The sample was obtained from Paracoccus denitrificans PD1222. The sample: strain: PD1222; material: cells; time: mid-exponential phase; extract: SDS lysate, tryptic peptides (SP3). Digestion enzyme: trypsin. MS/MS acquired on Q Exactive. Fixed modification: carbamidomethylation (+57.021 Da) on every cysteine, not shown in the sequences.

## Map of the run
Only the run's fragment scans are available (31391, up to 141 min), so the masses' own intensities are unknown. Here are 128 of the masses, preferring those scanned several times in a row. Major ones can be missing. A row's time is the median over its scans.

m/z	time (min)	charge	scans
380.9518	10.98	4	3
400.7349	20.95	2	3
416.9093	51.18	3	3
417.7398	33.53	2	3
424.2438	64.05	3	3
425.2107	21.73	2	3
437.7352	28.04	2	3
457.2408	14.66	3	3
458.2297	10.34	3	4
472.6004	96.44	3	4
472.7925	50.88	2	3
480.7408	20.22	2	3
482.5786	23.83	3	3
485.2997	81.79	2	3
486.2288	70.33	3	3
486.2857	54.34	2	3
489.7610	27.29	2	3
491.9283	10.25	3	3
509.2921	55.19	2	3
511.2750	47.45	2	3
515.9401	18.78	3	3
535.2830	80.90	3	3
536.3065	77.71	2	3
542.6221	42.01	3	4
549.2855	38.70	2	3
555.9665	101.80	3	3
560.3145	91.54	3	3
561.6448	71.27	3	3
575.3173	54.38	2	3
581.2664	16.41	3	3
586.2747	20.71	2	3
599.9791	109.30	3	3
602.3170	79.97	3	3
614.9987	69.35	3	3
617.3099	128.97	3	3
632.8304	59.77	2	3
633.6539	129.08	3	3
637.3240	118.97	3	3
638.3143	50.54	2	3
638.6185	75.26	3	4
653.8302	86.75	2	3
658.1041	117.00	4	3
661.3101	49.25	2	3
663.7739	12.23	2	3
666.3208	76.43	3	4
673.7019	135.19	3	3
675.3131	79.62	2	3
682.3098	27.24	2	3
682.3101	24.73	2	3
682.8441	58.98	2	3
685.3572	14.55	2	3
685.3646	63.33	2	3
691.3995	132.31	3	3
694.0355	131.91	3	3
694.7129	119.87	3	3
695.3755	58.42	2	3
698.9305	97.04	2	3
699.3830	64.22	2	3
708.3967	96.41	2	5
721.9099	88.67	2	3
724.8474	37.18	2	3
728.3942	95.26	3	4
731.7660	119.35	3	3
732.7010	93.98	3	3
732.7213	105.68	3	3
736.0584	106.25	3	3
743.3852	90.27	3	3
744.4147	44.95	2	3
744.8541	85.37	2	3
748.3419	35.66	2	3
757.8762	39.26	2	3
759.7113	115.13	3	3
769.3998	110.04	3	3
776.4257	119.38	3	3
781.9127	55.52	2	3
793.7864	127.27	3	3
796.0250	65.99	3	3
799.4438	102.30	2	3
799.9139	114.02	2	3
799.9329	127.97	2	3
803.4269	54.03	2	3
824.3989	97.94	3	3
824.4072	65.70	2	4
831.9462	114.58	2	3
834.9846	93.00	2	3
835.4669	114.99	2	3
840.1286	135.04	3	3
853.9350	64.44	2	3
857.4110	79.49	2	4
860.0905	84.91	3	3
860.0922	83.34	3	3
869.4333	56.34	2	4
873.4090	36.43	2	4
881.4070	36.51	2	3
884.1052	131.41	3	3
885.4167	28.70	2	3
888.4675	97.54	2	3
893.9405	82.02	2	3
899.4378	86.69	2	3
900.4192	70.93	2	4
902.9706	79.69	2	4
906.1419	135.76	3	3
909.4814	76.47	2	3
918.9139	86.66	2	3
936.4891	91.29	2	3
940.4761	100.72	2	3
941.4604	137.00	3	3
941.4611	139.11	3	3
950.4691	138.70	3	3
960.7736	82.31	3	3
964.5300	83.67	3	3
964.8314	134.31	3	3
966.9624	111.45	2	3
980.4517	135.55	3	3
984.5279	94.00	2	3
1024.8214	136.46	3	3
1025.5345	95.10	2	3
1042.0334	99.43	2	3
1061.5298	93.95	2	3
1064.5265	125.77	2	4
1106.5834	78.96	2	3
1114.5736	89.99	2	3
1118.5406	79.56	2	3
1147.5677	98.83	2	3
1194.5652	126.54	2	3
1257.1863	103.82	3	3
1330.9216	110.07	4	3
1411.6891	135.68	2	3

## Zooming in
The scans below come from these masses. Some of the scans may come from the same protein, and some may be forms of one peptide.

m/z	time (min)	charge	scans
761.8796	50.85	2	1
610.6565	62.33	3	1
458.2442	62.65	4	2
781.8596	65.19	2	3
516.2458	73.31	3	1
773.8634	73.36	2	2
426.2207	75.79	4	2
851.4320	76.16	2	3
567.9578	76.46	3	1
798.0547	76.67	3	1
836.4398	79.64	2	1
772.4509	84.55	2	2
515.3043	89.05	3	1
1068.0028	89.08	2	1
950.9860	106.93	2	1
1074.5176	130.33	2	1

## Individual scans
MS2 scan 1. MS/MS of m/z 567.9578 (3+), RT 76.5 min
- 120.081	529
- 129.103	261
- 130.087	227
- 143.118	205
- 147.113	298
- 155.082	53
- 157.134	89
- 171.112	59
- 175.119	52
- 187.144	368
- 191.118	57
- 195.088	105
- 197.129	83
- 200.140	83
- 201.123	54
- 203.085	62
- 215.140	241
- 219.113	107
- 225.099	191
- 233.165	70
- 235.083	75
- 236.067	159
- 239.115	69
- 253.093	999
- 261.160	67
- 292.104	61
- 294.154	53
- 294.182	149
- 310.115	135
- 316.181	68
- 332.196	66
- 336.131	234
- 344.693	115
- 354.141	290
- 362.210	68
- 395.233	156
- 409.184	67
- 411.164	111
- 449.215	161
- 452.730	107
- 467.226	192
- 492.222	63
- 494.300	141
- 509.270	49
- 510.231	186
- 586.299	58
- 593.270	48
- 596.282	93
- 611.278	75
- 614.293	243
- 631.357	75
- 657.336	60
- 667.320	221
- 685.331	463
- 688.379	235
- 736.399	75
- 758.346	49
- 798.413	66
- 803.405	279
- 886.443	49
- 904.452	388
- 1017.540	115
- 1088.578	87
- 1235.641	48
Top hit: DHTLFALTDGHVTFK
Confidence: confident
Source protein: Large ribosomal subunit protein bL27 (rpmA, A1B9H4)
Ions assigned: 120.081 -> Imm-F; 129.103 -> y1-H2O; 130.087 -> y1-NH3; 147.113 -> y1; 187.144 -> int(TL-CO); 191.118 -> int(FA-CO); 195.088 -> int(GH); 197.129 -> int(TL-H2O); 201.123 -> int(VT); 215.140 -> int(TL); 219.113 -> int(FA); 225.099 -> a2; 233.165 -> int(LF-CO); 235.083 -> b2-H2O; 239.115 -> int(HT); 253.093 -> b2; 261.160 -> int(LF); 294.154 -> int(GHV); 294.182 -> y2; 310.115 -> int(DGH); 316.181 -> y5 2+; 332.196 -> int(LFA); 336.131 -> b3-H2O; 344.693 -> y6 2+; 354.141 -> b3; 362.210 -> int(TLF); 395.233 -> y3; 409.184 -> int(DGHV); 411.164 -> int(TDGH); 449.215 -> b4-H2O; 452.730 -> y8 2+; 467.226 -> b4; 494.300 -> y4; 509.270 -> y9 2+; 586.299 -> a5; 596.282 -> b5-H2O; 614.293 -> b5; 631.357 -> y5; 657.336 -> a6; 667.320 -> b6-H2O; 685.331 -> b6; 688.379 -> y6; 798.413 -> b7; 803.405 -> y7; 886.443 -> y8-H2O; 904.452 -> y8; 1017.540 -> y9; 1088.578 -> y10; 1235.641 -> y11

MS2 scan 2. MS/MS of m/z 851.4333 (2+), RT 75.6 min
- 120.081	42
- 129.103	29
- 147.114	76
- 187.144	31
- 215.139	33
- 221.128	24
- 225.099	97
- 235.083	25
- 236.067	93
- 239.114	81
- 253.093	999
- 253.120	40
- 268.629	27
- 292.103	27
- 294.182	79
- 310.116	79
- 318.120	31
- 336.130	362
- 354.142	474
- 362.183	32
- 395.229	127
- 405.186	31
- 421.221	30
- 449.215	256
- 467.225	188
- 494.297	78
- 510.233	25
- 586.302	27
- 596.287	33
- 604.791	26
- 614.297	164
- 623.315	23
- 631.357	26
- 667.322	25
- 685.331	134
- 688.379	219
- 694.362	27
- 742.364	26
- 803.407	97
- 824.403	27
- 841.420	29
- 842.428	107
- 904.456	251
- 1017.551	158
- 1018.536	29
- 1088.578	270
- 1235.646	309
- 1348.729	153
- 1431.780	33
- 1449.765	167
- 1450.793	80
Same neutral mass as scan 1, in a different charge state. Shared peaks include that scan's y3, y4, y5, y6, y7, y8, y10 and y11.
Top hit: DHTLFALTDGHVTFK
Confidence: confident
Source protein: Large ribosomal subunit protein bL27 (rpmA, A1B9H4)
Ions assigned: 120.081 -> Imm-F; 129.103 -> y1-H2O; 147.114 -> y1; 187.144 -> int(TL-CO); 215.139 -> int(TL); 225.099 -> a2; 235.083 -> b2-H2O; 239.114 -> int(HT); 253.093 -> b2; 294.182 -> y2; 310.116 -> int(DGH); 336.130 -> b3-H2O; 354.142 -> b3; 395.229 -> y3; 449.215 -> b4-H2O; 467.225 -> b4; 494.297 -> y4; 586.302 -> a5; 596.287 -> b5-H2O; 604.791 -> b11 2+; 614.297 -> b5; 631.357 -> y5; 667.322 -> b6-H2O; 685.331 -> b6; 688.379 -> y6; 803.407 -> y7; 842.428 -> precursor-H2O 2+; 904.456 -> y8; 1088.578 -> y10; 1235.646 -> y11; 1348.729 -> y12; 1449.765 -> y13

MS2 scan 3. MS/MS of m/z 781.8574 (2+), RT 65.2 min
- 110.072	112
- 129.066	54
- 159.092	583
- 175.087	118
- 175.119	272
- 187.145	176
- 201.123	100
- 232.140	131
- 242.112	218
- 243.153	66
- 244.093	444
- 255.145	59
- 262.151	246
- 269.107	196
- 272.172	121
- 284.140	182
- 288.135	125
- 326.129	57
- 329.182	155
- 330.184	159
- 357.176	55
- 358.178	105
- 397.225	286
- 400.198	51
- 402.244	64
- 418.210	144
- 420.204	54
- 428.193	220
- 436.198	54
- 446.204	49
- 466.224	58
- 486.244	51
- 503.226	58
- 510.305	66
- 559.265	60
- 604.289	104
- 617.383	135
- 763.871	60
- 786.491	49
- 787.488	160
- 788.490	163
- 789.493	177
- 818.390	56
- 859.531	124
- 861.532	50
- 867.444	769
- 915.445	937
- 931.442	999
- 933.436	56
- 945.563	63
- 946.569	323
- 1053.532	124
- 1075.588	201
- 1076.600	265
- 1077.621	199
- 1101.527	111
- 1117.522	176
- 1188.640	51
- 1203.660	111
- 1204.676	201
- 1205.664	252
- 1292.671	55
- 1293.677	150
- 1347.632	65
Top hit: GTTWWPGQNVGM[Oxidation]GR
Confidence: fairly confident
Not ruled out: GTTWWP[Oxidation]GQNVGMGR (doubtful)
Source protein: Large ribosomal subunit protein bL27 (rpmA, A1B9H4)
Ions assigned, assuming the first: 159.092 -> Imm-W; 175.119 -> y1; 232.140 -> y2; 242.112 -> b3-H2O; 418.210 -> a4; 428.193 -> b4-H2O; 436.198 -> y4; 446.204 -> b4; 466.224 -> y9 2+; 559.265 -> y10 2+; 867.444 -> y9-CH4SO; 931.442 -> y9; 1117.522 -> y10

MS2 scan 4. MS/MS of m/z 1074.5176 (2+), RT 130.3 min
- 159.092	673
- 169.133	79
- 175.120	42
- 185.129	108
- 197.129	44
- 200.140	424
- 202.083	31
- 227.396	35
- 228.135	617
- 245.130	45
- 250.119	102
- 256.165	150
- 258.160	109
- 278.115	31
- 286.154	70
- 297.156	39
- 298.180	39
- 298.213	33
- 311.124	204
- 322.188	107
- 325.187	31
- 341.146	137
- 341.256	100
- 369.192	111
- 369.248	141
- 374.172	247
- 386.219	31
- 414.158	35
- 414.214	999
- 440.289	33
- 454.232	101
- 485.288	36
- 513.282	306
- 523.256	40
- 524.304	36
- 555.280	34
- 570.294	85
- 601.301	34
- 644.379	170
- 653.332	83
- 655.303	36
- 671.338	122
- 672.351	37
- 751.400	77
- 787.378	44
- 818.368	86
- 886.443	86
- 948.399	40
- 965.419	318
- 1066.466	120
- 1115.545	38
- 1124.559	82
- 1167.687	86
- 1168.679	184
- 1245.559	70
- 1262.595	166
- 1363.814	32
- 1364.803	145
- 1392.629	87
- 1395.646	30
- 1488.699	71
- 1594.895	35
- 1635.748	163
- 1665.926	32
Top hit: NIWVPFEPVTPENLSNYE
Confidence: fairly confident
Source protein: Monosaccharide ABC transporter substrate-binding protein, CUT2 family (Pden_1681, A1B2N4)
Ions assigned: 159.092 -> Imm-W; 169.133 -> int(VP-CO); 197.129 -> int(VP); 200.140 -> a2; 202.083 -> int(SN); 228.135 -> b2; 245.130 -> int(PF); 250.119 -> int(NY-CO); 258.160 -> int(WV-CO); 278.115 -> int(NY); 286.154 -> int(WV); 311.124 -> y2; 341.146 -> int(PEN); 374.172 -> int(PFE); 386.219 -> a3; 414.214 -> b3; 454.232 -> int(PENL); 485.288 -> a4; 513.282 -> b4; 570.294 -> int(PFEPV); 655.303 -> int(PENLSN); 671.338 -> int(PFEPVT); 886.443 -> b7; 948.399 -> y8-NH3; 965.419 -> y8; 1066.466 -> y9; 1245.559 -> y11-NH3; 1262.595 -> y11; 1635.748 -> y14
Looks chimeric with: LAALLADNPVPVVLDPVMVAK/2 at m/z 1073.12, with 185.129 -> b2; 256.165 -> b3; 369.248 -> b4; 644.379 -> y6; 1167.687 -> y11

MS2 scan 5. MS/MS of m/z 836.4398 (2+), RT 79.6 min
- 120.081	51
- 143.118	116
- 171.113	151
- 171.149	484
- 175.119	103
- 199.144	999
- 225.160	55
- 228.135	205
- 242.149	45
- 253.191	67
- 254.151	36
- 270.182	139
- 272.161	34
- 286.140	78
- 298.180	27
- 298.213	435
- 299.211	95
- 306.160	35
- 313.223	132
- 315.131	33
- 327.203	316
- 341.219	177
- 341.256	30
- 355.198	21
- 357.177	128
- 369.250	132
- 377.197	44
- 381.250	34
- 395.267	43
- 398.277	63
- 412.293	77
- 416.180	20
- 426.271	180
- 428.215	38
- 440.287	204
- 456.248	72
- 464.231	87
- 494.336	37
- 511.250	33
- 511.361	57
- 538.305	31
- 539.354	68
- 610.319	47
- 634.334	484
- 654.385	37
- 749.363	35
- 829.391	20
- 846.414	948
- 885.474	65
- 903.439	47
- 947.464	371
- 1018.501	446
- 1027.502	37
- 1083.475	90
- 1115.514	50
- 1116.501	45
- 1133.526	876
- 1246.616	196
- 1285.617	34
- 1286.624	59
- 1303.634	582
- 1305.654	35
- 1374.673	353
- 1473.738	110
Top hit: VVVAGIDATPDGLSAMR
Confidence: confident
Source protein: Monosaccharide ABC transporter substrate-binding protein, CUT2 family (Pden_1681, A1B2N4)
Ions assigned: 143.118 -> int(VA-CO); 171.113 -> int(VA); 171.149 -> a2; 175.119 -> y1; 199.144 -> b2; 228.135 -> int(VAG); 242.149 -> int(AGI); 254.151 -> int(LSA-H2O); 270.182 -> int(VVA); 272.161 -> int(LSA); 286.140 -> int(GID); 298.213 -> b3; 306.160 -> y2; 327.203 -> int(VVAG); 341.219 -> int(VAGI); 341.256 -> a4; 357.177 -> int(AGID); 369.250 -> b4; 377.197 -> y3; 398.277 -> a5; 426.271 -> b5; 464.231 -> y4; 511.361 -> a6; 539.354 -> b6; 634.334 -> y6; 654.385 -> b7; 749.363 -> y7; 829.391 -> y8-NH3; 846.414 -> y8; 947.464 -> y9; 1018.501 -> y10; 1115.514 -> y11-H2O; 1116.501 -> y11-NH3; 1133.526 -> y11; 1246.616 -> y12; 1285.617 -> y13-H2O; 1303.634 -> y13; 1374.673 -> y14; 1473.738 -> y15

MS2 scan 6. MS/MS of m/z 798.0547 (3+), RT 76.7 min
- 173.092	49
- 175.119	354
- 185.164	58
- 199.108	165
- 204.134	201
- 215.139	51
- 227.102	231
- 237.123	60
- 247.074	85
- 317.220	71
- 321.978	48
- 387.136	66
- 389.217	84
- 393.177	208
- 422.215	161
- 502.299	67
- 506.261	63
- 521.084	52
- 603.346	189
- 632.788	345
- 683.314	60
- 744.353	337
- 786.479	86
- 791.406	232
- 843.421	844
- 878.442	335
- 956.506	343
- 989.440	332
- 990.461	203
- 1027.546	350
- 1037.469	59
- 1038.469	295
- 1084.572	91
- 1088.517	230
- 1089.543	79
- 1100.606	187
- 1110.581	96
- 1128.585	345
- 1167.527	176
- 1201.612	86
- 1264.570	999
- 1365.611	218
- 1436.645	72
Top hit: TRDIEEVIATPECSGMTIVDR
Confidence: confident
Source protein: Monosaccharide ABC transporter substrate-binding protein, CUT2 family (Pden_1681, A1B2N4)
Ions assigned: 173.092 -> int(AT); 175.119 -> y1; 199.108 -> int(TP); 215.139 -> int(TI); 227.102 -> int(PE); 387.136 -> int(PEC); 389.217 -> y3; 422.215 -> b7 2+; 502.299 -> y4; 603.346 -> y5; 632.788 -> y11 2+; 683.314 -> y12 2+; 744.353 -> b6; 791.406 -> y7; 843.421 -> b7; 878.442 -> y8; 956.506 -> b8; 1027.546 -> b9; 1038.469 -> y9; 1110.581 -> b10-H2O; 1128.585 -> b10; 1167.527 -> y10; 1264.570 -> y11; 1365.611 -> y12; 1436.645 -> y13

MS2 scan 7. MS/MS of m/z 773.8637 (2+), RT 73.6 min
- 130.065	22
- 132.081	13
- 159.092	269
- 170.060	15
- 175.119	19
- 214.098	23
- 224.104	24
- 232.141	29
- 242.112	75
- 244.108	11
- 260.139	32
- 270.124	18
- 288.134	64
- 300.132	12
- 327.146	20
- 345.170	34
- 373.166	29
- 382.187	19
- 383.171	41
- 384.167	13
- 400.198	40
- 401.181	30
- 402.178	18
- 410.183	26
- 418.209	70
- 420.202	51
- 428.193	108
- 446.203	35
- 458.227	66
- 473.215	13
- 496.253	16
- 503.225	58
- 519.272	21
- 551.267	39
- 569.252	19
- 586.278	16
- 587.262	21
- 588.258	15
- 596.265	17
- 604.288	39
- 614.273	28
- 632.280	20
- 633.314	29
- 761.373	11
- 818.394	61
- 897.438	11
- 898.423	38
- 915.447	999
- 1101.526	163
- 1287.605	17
Relative to scan 3, this peptide measures about 15.99 Da lighter. The peaks in common include that scan's b4, y1 and y2. Moved by the same mass, divided by the ion's charge: scan 3's y4 to 420.202, y9 to 915.447, y9 2+ to 458.227, y10 to 1101.526, y10 2+ to 551.267.
Top hit: GTTWWPGQNVGMGR
Confidence: confident
Source protein: Large ribosomal subunit protein bL27 (rpmA, A1B9H4)
Ions assigned: 159.092 -> Imm-W; 175.119 -> y1; 232.141 -> y2; 242.112 -> b3-H2O; 260.139 -> int(TW-CO); 270.124 -> int(TW-H2O); 288.134 -> int(TW); 300.132 -> int(GQN); 345.170 -> y3-H2O; 373.166 -> int(WW); 402.178 -> int(NVGM); 418.209 -> a4; 420.202 -> y4; 428.193 -> b4-H2O; 446.203 -> b4; 458.227 -> y9 2+; 496.253 -> int(PGQNV); 519.272 -> y5; 551.267 -> y10 2+; 604.288 -> a5; 614.273 -> b5-H2O; 632.280 -> b5; 633.314 -> y6; 761.373 -> y7; 818.394 -> y8; 898.423 -> y9-NH3; 915.447 -> y9; 1101.526 -> y10; 1287.605 -> y11

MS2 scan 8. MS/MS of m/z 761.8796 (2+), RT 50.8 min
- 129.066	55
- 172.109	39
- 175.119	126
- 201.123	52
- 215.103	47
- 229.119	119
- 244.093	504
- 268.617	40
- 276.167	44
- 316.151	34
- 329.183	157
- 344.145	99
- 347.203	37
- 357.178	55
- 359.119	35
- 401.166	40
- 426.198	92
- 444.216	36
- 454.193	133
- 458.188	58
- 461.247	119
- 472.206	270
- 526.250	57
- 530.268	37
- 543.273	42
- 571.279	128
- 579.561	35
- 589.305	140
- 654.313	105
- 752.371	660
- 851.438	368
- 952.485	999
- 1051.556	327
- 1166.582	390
Top hit: AGDLDVTVYQNATR
Confidence: confident
Source protein: Monosaccharide ABC transporter substrate-binding protein, CUT2 family (Pden_1681, A1B2N4)
Ions assigned: 129.066 -> b2; 175.119 -> y1; 201.123 -> int(VT); 215.103 -> int(DV); 229.119 -> int(DL); 244.093 -> b3; 276.167 -> y2; 316.151 -> int(DVT); 329.183 -> a4; 344.145 -> int(DLD); 347.203 -> y3; 357.178 -> b4; 401.166 -> int(GDLD); 444.216 -> y4-NH3; 454.193 -> b5-H2O; 461.247 -> y4; 472.206 -> b5; 571.279 -> b6; 589.305 -> y5; 654.313 -> b7-H2O; 752.371 -> y6; 851.438 -> y7; 952.485 -> y8; 1051.556 -> y9; 1166.582 -> y10

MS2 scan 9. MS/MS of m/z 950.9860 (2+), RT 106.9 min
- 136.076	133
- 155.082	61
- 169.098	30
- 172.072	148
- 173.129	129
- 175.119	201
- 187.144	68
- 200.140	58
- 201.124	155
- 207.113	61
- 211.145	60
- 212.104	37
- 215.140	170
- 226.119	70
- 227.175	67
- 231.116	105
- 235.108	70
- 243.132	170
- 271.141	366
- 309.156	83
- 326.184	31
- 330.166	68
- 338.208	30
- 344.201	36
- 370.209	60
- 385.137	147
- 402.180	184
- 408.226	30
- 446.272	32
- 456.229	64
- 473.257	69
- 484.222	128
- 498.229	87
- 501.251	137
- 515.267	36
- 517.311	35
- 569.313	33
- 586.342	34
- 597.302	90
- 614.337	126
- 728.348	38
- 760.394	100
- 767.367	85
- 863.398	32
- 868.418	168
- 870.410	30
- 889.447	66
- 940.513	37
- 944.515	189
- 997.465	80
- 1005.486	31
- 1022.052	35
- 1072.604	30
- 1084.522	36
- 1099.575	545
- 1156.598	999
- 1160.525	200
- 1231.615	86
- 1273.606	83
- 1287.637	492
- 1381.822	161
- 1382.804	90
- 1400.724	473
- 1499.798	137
Top hit: GNVMVLMGPLENEASAIR
Confidence: confident
Source protein: Monosaccharide ABC transporter substrate-binding protein, CUT2 family (Pden_1681, A1B2N4)
Ions assigned: 155.082 -> int(GP); 172.072 -> b2; 175.119 -> y1; 211.145 -> int(PL); 215.140 -> int(LE-CO); 231.116 -> int(VM); 243.132 -> int(LE); 271.141 -> b3; 344.201 -> int(MVL); 402.180 -> b4; 446.272 -> y4; 473.257 -> a5; 484.222 -> b5-NH3; 501.251 -> b5; 517.311 -> y5; 586.342 -> a6; 597.302 -> b6-NH3; 614.337 -> b6; 728.348 -> b7-NH3; 760.394 -> y7; 889.447 -> y8; 1099.575 -> y10; 1156.598 -> y11; 1287.637 -> y12; 1400.724 -> y13; 1499.798 -> y14

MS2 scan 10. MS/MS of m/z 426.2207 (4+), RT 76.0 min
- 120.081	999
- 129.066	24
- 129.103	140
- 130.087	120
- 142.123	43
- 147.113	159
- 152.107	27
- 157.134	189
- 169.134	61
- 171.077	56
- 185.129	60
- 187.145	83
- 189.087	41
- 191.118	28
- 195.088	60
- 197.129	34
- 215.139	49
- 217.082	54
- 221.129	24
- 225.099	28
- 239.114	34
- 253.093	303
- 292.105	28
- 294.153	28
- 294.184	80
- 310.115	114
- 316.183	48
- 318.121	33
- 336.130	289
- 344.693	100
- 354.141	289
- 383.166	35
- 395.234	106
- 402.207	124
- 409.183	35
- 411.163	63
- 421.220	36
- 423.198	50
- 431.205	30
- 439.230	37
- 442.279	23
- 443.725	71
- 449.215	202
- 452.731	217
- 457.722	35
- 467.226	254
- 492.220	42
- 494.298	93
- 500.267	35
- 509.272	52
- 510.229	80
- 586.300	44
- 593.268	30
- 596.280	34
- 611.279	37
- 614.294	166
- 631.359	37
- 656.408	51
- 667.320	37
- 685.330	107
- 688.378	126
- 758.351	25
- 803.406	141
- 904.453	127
The same neutral mass as scan 2, at another charge and at about the same time. Recurring here: that scan's y1, y2, y3, y4, y5, y6, y7 and y8.
Top hit: DHTLFALTDGHVTFK
Confidence: confident
Source protein: Large ribosomal subunit protein bL27 (rpmA, A1B9H4)
Ions assigned: 120.081 -> Imm-F; 129.103 -> y1-H2O; 130.087 -> y1-NH3; 147.113 -> y1; 157.134 -> int(AL-CO); 185.129 -> int(AL); 187.145 -> int(TL-CO); 189.087 -> int(TD-CO); 195.088 -> int(GH); 197.129 -> int(TL-H2O); 215.139 -> int(TL); 217.082 -> int(TD); 225.099 -> a2; 239.114 -> int(HT); 253.093 -> b2; 294.184 -> y2; 310.115 -> int(DGH); 316.183 -> y5 2+; 336.130 -> b3-H2O; 344.693 -> y6 2+; 354.141 -> b3; 395.234 -> y3; 402.207 -> y7 2+; 409.183 -> int(DGHV); 411.163 -> int(TDGH); 439.230 -> a4; 443.725 -> y8-H2O 2+; 449.215 -> b4-H2O; 452.731 -> y8 2+; 467.226 -> b4; 494.298 -> y4; 500.267 -> y9-H2O 2+; 509.272 -> y9 2+; 586.300 -> a5; 596.280 -> b5-H2O; 614.294 -> b5; 631.359 -> y5; 667.320 -> b6-H2O; 685.330 -> b6; 688.378 -> y6; 803.406 -> y7; 904.453 -> y8

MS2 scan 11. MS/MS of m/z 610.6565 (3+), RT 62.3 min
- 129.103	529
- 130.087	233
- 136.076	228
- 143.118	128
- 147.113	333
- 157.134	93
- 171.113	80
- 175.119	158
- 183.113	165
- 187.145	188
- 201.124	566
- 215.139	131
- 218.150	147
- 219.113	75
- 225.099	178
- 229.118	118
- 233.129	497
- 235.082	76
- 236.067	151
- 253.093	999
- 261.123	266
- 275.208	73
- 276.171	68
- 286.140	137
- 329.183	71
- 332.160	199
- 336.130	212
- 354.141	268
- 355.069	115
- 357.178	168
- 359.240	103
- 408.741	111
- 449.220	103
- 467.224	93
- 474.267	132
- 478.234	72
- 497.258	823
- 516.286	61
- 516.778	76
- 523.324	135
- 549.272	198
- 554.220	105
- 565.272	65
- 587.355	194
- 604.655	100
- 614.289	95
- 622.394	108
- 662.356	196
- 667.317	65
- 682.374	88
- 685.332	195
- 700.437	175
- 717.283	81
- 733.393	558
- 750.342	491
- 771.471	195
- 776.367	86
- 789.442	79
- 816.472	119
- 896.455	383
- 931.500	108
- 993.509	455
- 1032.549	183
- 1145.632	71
Relative to scan 10, the neutral mass is about 128.09 Da heavier. The peaks in common include that scan's b2, b3, b4, b5, b6 and y1. Moved by the same mass, divided by the ion's charge: that scan's y3 to 523.324 (y4 here), y4 to 622.394 (y5 here), y6 to 816.472 (y7 here), y6 2+ to 408.741 (y7 2+ here), y7 to 931.500 (y8 here).
Top hit: DHTLFALTDGHVTFKK
Confidence: confident
Source protein: Large ribosomal subunit protein bL27 (rpmA, A1B9H4)
Ions assigned: 129.103 -> y1-H2O; 130.087 -> y1-NH3; 147.113 -> y1; 225.099 -> a2; 235.082 -> b2-H2O; 253.093 -> b2; 275.208 -> y2; 336.130 -> b3-H2O; 354.141 -> b3; 408.741 -> y7 2+; 467.224 -> b4; 516.778 -> y9 2+; 523.324 -> y4; 604.655 -> precursor-H2O 3+; 614.289 -> b5; 622.394 -> y5; 667.317 -> b6-H2O; 682.374 -> y12 2+; 685.332 -> b6; 789.442 -> y14 2+; 816.472 -> y7; 931.500 -> y8; 1032.549 -> y9; 1145.632 -> y10
Looks chimeric with: EHSAEYQSQALIDLAR/3 at m/z 610.97, with 175.119 -> y1; 359.240 -> y3; 474.267 -> y4; 554.220 -> b5; 587.355 -> y5; 700.437 -> y6; 717.283 -> b6; 771.471 -> y7

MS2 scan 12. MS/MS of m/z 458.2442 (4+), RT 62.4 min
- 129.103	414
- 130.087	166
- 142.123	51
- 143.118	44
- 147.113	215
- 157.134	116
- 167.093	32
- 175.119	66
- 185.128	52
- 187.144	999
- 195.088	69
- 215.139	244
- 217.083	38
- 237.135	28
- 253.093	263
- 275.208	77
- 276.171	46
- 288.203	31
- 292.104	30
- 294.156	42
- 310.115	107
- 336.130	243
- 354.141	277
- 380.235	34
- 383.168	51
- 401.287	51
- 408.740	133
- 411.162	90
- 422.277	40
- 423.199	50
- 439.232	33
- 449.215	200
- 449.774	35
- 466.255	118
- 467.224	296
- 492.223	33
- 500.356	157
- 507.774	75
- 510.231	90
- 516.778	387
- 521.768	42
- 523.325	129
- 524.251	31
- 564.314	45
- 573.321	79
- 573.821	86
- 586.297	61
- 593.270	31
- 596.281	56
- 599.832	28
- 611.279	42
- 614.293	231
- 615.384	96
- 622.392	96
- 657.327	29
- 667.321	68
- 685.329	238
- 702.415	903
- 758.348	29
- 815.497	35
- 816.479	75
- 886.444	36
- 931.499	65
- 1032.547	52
The same neutral mass as scan 11, in a different charge state and at about the same time. Shared peaks include scan 11's y2, y4, y5, y7, y7 2+, y8, y9 and y9 2+.
Top hit: DHTLFALTDGHVTFKK
Confidence: confident
Source protein: Large ribosomal subunit protein bL27 (rpmA, A1B9H4)
Ions assigned: 129.103 -> y1-H2O; 130.087 -> y1-NH3; 147.113 -> y1; 157.134 -> int(AL-CO); 167.093 -> int(GH-CO); 185.128 -> int(AL); 187.144 -> int(TL-CO); 195.088 -> int(GH); 215.139 -> int(TL); 217.083 -> int(TD); 237.135 -> int(HV); 253.093 -> b2; 275.208 -> y2; 276.171 -> int(FK); 294.156 -> int(GHV); 310.115 -> int(DGH); 336.130 -> b3-H2O; 354.141 -> b3; 408.740 -> y7 2+; 411.162 -> int(TDGH); 422.277 -> y3; 439.232 -> a4; 449.215 -> b4-H2O; 466.255 -> y8 2+; 467.224 -> b4; 507.774 -> y9-H2O 2+; 516.778 -> y9 2+; 523.325 -> y4; 564.314 -> y10-H2O 2+; 573.321 -> y10 2+; 573.821 -> y10 2+ isotope; 586.297 -> a5; 596.281 -> b5-H2O; 599.832 -> y11-H2O 2+; 614.293 -> b5; 622.392 -> y5; 667.321 -> b6-H2O; 685.329 -> b6; 816.479 -> y7; 931.499 -> y8; 1032.547 -> y9

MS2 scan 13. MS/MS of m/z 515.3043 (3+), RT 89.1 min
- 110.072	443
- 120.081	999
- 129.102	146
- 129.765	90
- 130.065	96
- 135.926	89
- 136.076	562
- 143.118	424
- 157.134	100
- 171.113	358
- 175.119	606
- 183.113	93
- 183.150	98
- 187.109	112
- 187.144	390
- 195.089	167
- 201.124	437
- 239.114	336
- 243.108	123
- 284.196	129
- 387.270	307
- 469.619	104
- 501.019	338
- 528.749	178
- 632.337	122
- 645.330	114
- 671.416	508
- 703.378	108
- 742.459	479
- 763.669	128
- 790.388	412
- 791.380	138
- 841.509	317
Top hit: LYGGQLAVAGNIIVR
Confidence: fairly confident
Source protein: Large ribosomal subunit protein bL27 (rpmA, A1B9H4)
Ions assigned: 136.076 -> Imm-Y; 175.119 -> y1; 243.108 -> int(GGQ); 284.196 -> int(LAV); 387.270 -> y3; 632.337 -> b6; 671.416 -> y6; 703.378 -> b7; 742.459 -> y7; 841.509 -> y8

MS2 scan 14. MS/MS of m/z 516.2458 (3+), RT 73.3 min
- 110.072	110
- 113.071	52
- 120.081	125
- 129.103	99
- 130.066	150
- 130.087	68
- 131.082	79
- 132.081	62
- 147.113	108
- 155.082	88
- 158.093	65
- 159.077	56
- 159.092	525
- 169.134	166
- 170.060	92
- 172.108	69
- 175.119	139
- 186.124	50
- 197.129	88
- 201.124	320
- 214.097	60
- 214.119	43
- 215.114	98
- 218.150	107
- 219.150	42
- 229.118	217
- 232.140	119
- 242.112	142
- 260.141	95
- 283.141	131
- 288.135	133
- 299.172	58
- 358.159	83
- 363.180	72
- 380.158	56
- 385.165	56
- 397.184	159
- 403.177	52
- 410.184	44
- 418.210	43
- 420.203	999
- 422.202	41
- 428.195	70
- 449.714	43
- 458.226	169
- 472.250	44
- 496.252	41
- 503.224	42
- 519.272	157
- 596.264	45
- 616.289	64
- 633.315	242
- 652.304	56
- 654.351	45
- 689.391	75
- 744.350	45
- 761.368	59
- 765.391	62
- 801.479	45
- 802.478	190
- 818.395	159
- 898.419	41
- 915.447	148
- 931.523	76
Same neutral mass as scan 7, at another charge and at about the same time. The peaks in common include that scan's y2, y4, y5, y6, y7, y8, y9 and y9 2+.
Top hit: GTTWWPGQNVGMGR
Confidence: confident
Source protein: Large ribosomal subunit protein bL27 (rpmA, A1B9H4)
Ions assigned: 131.082 -> a2; 155.082 -> int(PG); 158.093 -> y1-NH3; 159.077 -> b2; 159.092 -> Imm-W; 175.119 -> y1; 186.124 -> int(NV-CO); 214.119 -> int(NV); 215.114 -> y2-NH3; 232.140 -> y2; 242.112 -> b3-H2O; 260.141 -> y5 2+; 283.141 -> int(PGQ); 288.135 -> int(TW); 363.180 -> y3; 397.184 -> int(PGQN); 403.177 -> y4-NH3; 420.203 -> y4; 428.195 -> b4-H2O; 449.714 -> y9-NH3 2+; 458.226 -> y9 2+; 496.252 -> int(PGQNV); 519.272 -> y5; 616.289 -> y6-NH3; 633.315 -> y6; 744.350 -> y7-NH3; 761.368 -> y7; 818.395 -> y8; 898.419 -> y9-NH3; 915.447 -> y9

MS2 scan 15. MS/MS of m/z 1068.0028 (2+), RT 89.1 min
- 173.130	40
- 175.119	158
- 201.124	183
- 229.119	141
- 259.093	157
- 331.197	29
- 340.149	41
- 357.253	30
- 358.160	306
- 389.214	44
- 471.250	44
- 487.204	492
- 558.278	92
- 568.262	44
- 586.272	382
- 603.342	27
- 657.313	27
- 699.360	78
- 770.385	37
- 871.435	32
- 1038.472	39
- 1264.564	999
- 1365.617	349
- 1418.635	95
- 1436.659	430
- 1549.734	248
Against scan 6, the neutral mass is about 257.15 Da lighter. Recurring here: that scan's y1, y3, y5, y9, y11, y12 and y13. Moved by the same mass: scan 6's b6 to 487.204 (b4 here), b7 to 586.272 (b5 here), b8 to 699.360 (b6 here), b9 to 770.385 (b7 here), b10 to 871.435 (b8 here).
Top hit: DIEEVIATPECSGMTIVDR
Confidence: confident
Source protein: Monosaccharide ABC transporter substrate-binding protein, CUT2 family (Pden_1681, A1B2N4)
Ions assigned: 175.119 -> y1; 201.124 -> a2; 229.119 -> b2; 259.093 -> int(EE); 340.149 -> b3-H2O; 358.160 -> b3; 389.214 -> y3; 487.204 -> b4; 558.278 -> a5; 568.262 -> b5-H2O; 586.272 -> b5; 603.342 -> y5; 699.360 -> b6; 770.385 -> b7; 871.435 -> b8; 1038.472 -> y9; 1264.564 -> y11; 1365.617 -> y12; 1418.635 -> y13-H2O; 1436.659 -> y13; 1549.734 -> y14

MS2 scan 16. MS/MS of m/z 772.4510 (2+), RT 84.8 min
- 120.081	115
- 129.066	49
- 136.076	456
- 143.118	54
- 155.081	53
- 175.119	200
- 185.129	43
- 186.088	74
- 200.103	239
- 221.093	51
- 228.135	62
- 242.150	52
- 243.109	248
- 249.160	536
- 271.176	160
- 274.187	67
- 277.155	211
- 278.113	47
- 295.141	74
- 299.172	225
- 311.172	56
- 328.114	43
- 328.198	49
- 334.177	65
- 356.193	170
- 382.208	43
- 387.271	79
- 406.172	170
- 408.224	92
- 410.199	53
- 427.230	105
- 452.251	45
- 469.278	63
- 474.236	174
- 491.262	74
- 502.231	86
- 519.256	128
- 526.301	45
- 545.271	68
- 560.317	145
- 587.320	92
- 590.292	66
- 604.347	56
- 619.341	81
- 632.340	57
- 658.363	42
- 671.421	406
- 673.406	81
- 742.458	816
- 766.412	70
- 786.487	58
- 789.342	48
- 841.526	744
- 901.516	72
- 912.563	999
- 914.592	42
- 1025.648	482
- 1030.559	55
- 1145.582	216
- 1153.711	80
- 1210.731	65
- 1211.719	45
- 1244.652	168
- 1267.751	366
Same neutral mass as scan 13, at another charge, but 4 min earlier. Recurring here: scan 13's b6, y1, y3, y6, y7 and y8.
Top hit: LYGGQLAVAGNIIVR
Confidence: confident
Source protein: Large ribosomal subunit protein bL27 (rpmA, A1B9H4)
Ions assigned: 136.076 -> Imm-Y; 175.119 -> y1; 185.129 -> int(LA); 186.088 -> int(GQ); 221.093 -> int(YG); 228.135 -> int(NI); 242.150 -> int(QL); 243.109 -> int(GGQ); 249.160 -> a2; 274.187 -> y2; 277.155 -> b2; 278.113 -> int(YGG); 334.177 -> b3; 356.193 -> int(GGQL); 387.271 -> y3; 406.172 -> int(YGGQ); 491.262 -> a5; 502.231 -> b5-NH3; 519.256 -> b5; 604.347 -> a6; 632.340 -> b6; 671.421 -> y6; 742.458 -> y7; 841.526 -> y8; 912.563 -> y9; 1025.648 -> y10; 1153.711 -> y11; 1210.731 -> y12; 1267.751 -> y13
Looks chimeric with: AGAVVDEDLLGQLSR/2 at m/z 771.91, with 129.066 -> b2; 200.103 -> b3; 299.172 -> b4; 560.317 -> y5; 786.487 -> y7; 901.516 -> y8; 1030.559 -> y9; 1145.582 -> y10; 1244.652 -> y11

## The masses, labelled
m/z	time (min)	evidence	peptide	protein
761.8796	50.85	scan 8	AGDLDVTVYQNATR	Monosaccharide ABC transporter substrate-binding protein, CUT2 family (A1B2N4)
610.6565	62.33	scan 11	DHTLFALTDGHVTFKK	rpmA
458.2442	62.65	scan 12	DHTLFALTDGHVTFKK	rpmA
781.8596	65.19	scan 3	GTTWWPGQNVGM[Oxidation]GR (site uncertain)	rpmA
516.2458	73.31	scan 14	GTTWWPGQNVGMGR	rpmA
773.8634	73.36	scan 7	GTTWWPGQNVGMGR	rpmA
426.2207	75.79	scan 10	DHTLFALTDGHVTFK	rpmA
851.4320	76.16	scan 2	DHTLFALTDGHVTFK	rpmA
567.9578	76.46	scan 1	DHTLFALTDGHVTFK	rpmA
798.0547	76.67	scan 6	TRDIEEVIATPECSGMTIVDR	Monosaccharide ABC transporter substrate-binding protein, CUT2 family (A1B2N4)
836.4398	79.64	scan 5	VVVAGIDATPDGLSAMR	Monosaccharide ABC transporter substrate-binding protein, CUT2 family (A1B2N4)
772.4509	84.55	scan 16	LYGGQLAVAGNIIVR	rpmA
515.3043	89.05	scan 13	LYGGQLAVAGNIIVR	rpmA
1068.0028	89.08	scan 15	DIEEVIATPECSGMTIVDR	Monosaccharide ABC transporter substrate-binding protein, CUT2 family (A1B2N4)
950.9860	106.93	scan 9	GNVMVLMGPLENEASAIR	Monosaccharide ABC transporter substrate-binding protein, CUT2 family (A1B2N4)
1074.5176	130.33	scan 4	NIWVPFEPVTPENLSNYE	Monosaccharide ABC transporter substrate-binding protein, CUT2 family (A1B2N4)

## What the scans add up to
- Scans 1, 2, 3, 7, 10, 11, 12, 13, 14 and 16: 4 peptides of Large ribosomal subunit protein bL27 (rpmA, A1B9H4). These scans cover residues 25-39 and 42-71 of its 90 residues.
- Scans 4, 5, 6, 8, 9 and 15: 6 peptides of Monosaccharide ABC transporter substrate-binding protein, CUT2 family (Pden_1681, A1B2N4). These scans cover residues 148-186, 238-268 and 289-306 of its 306 residues.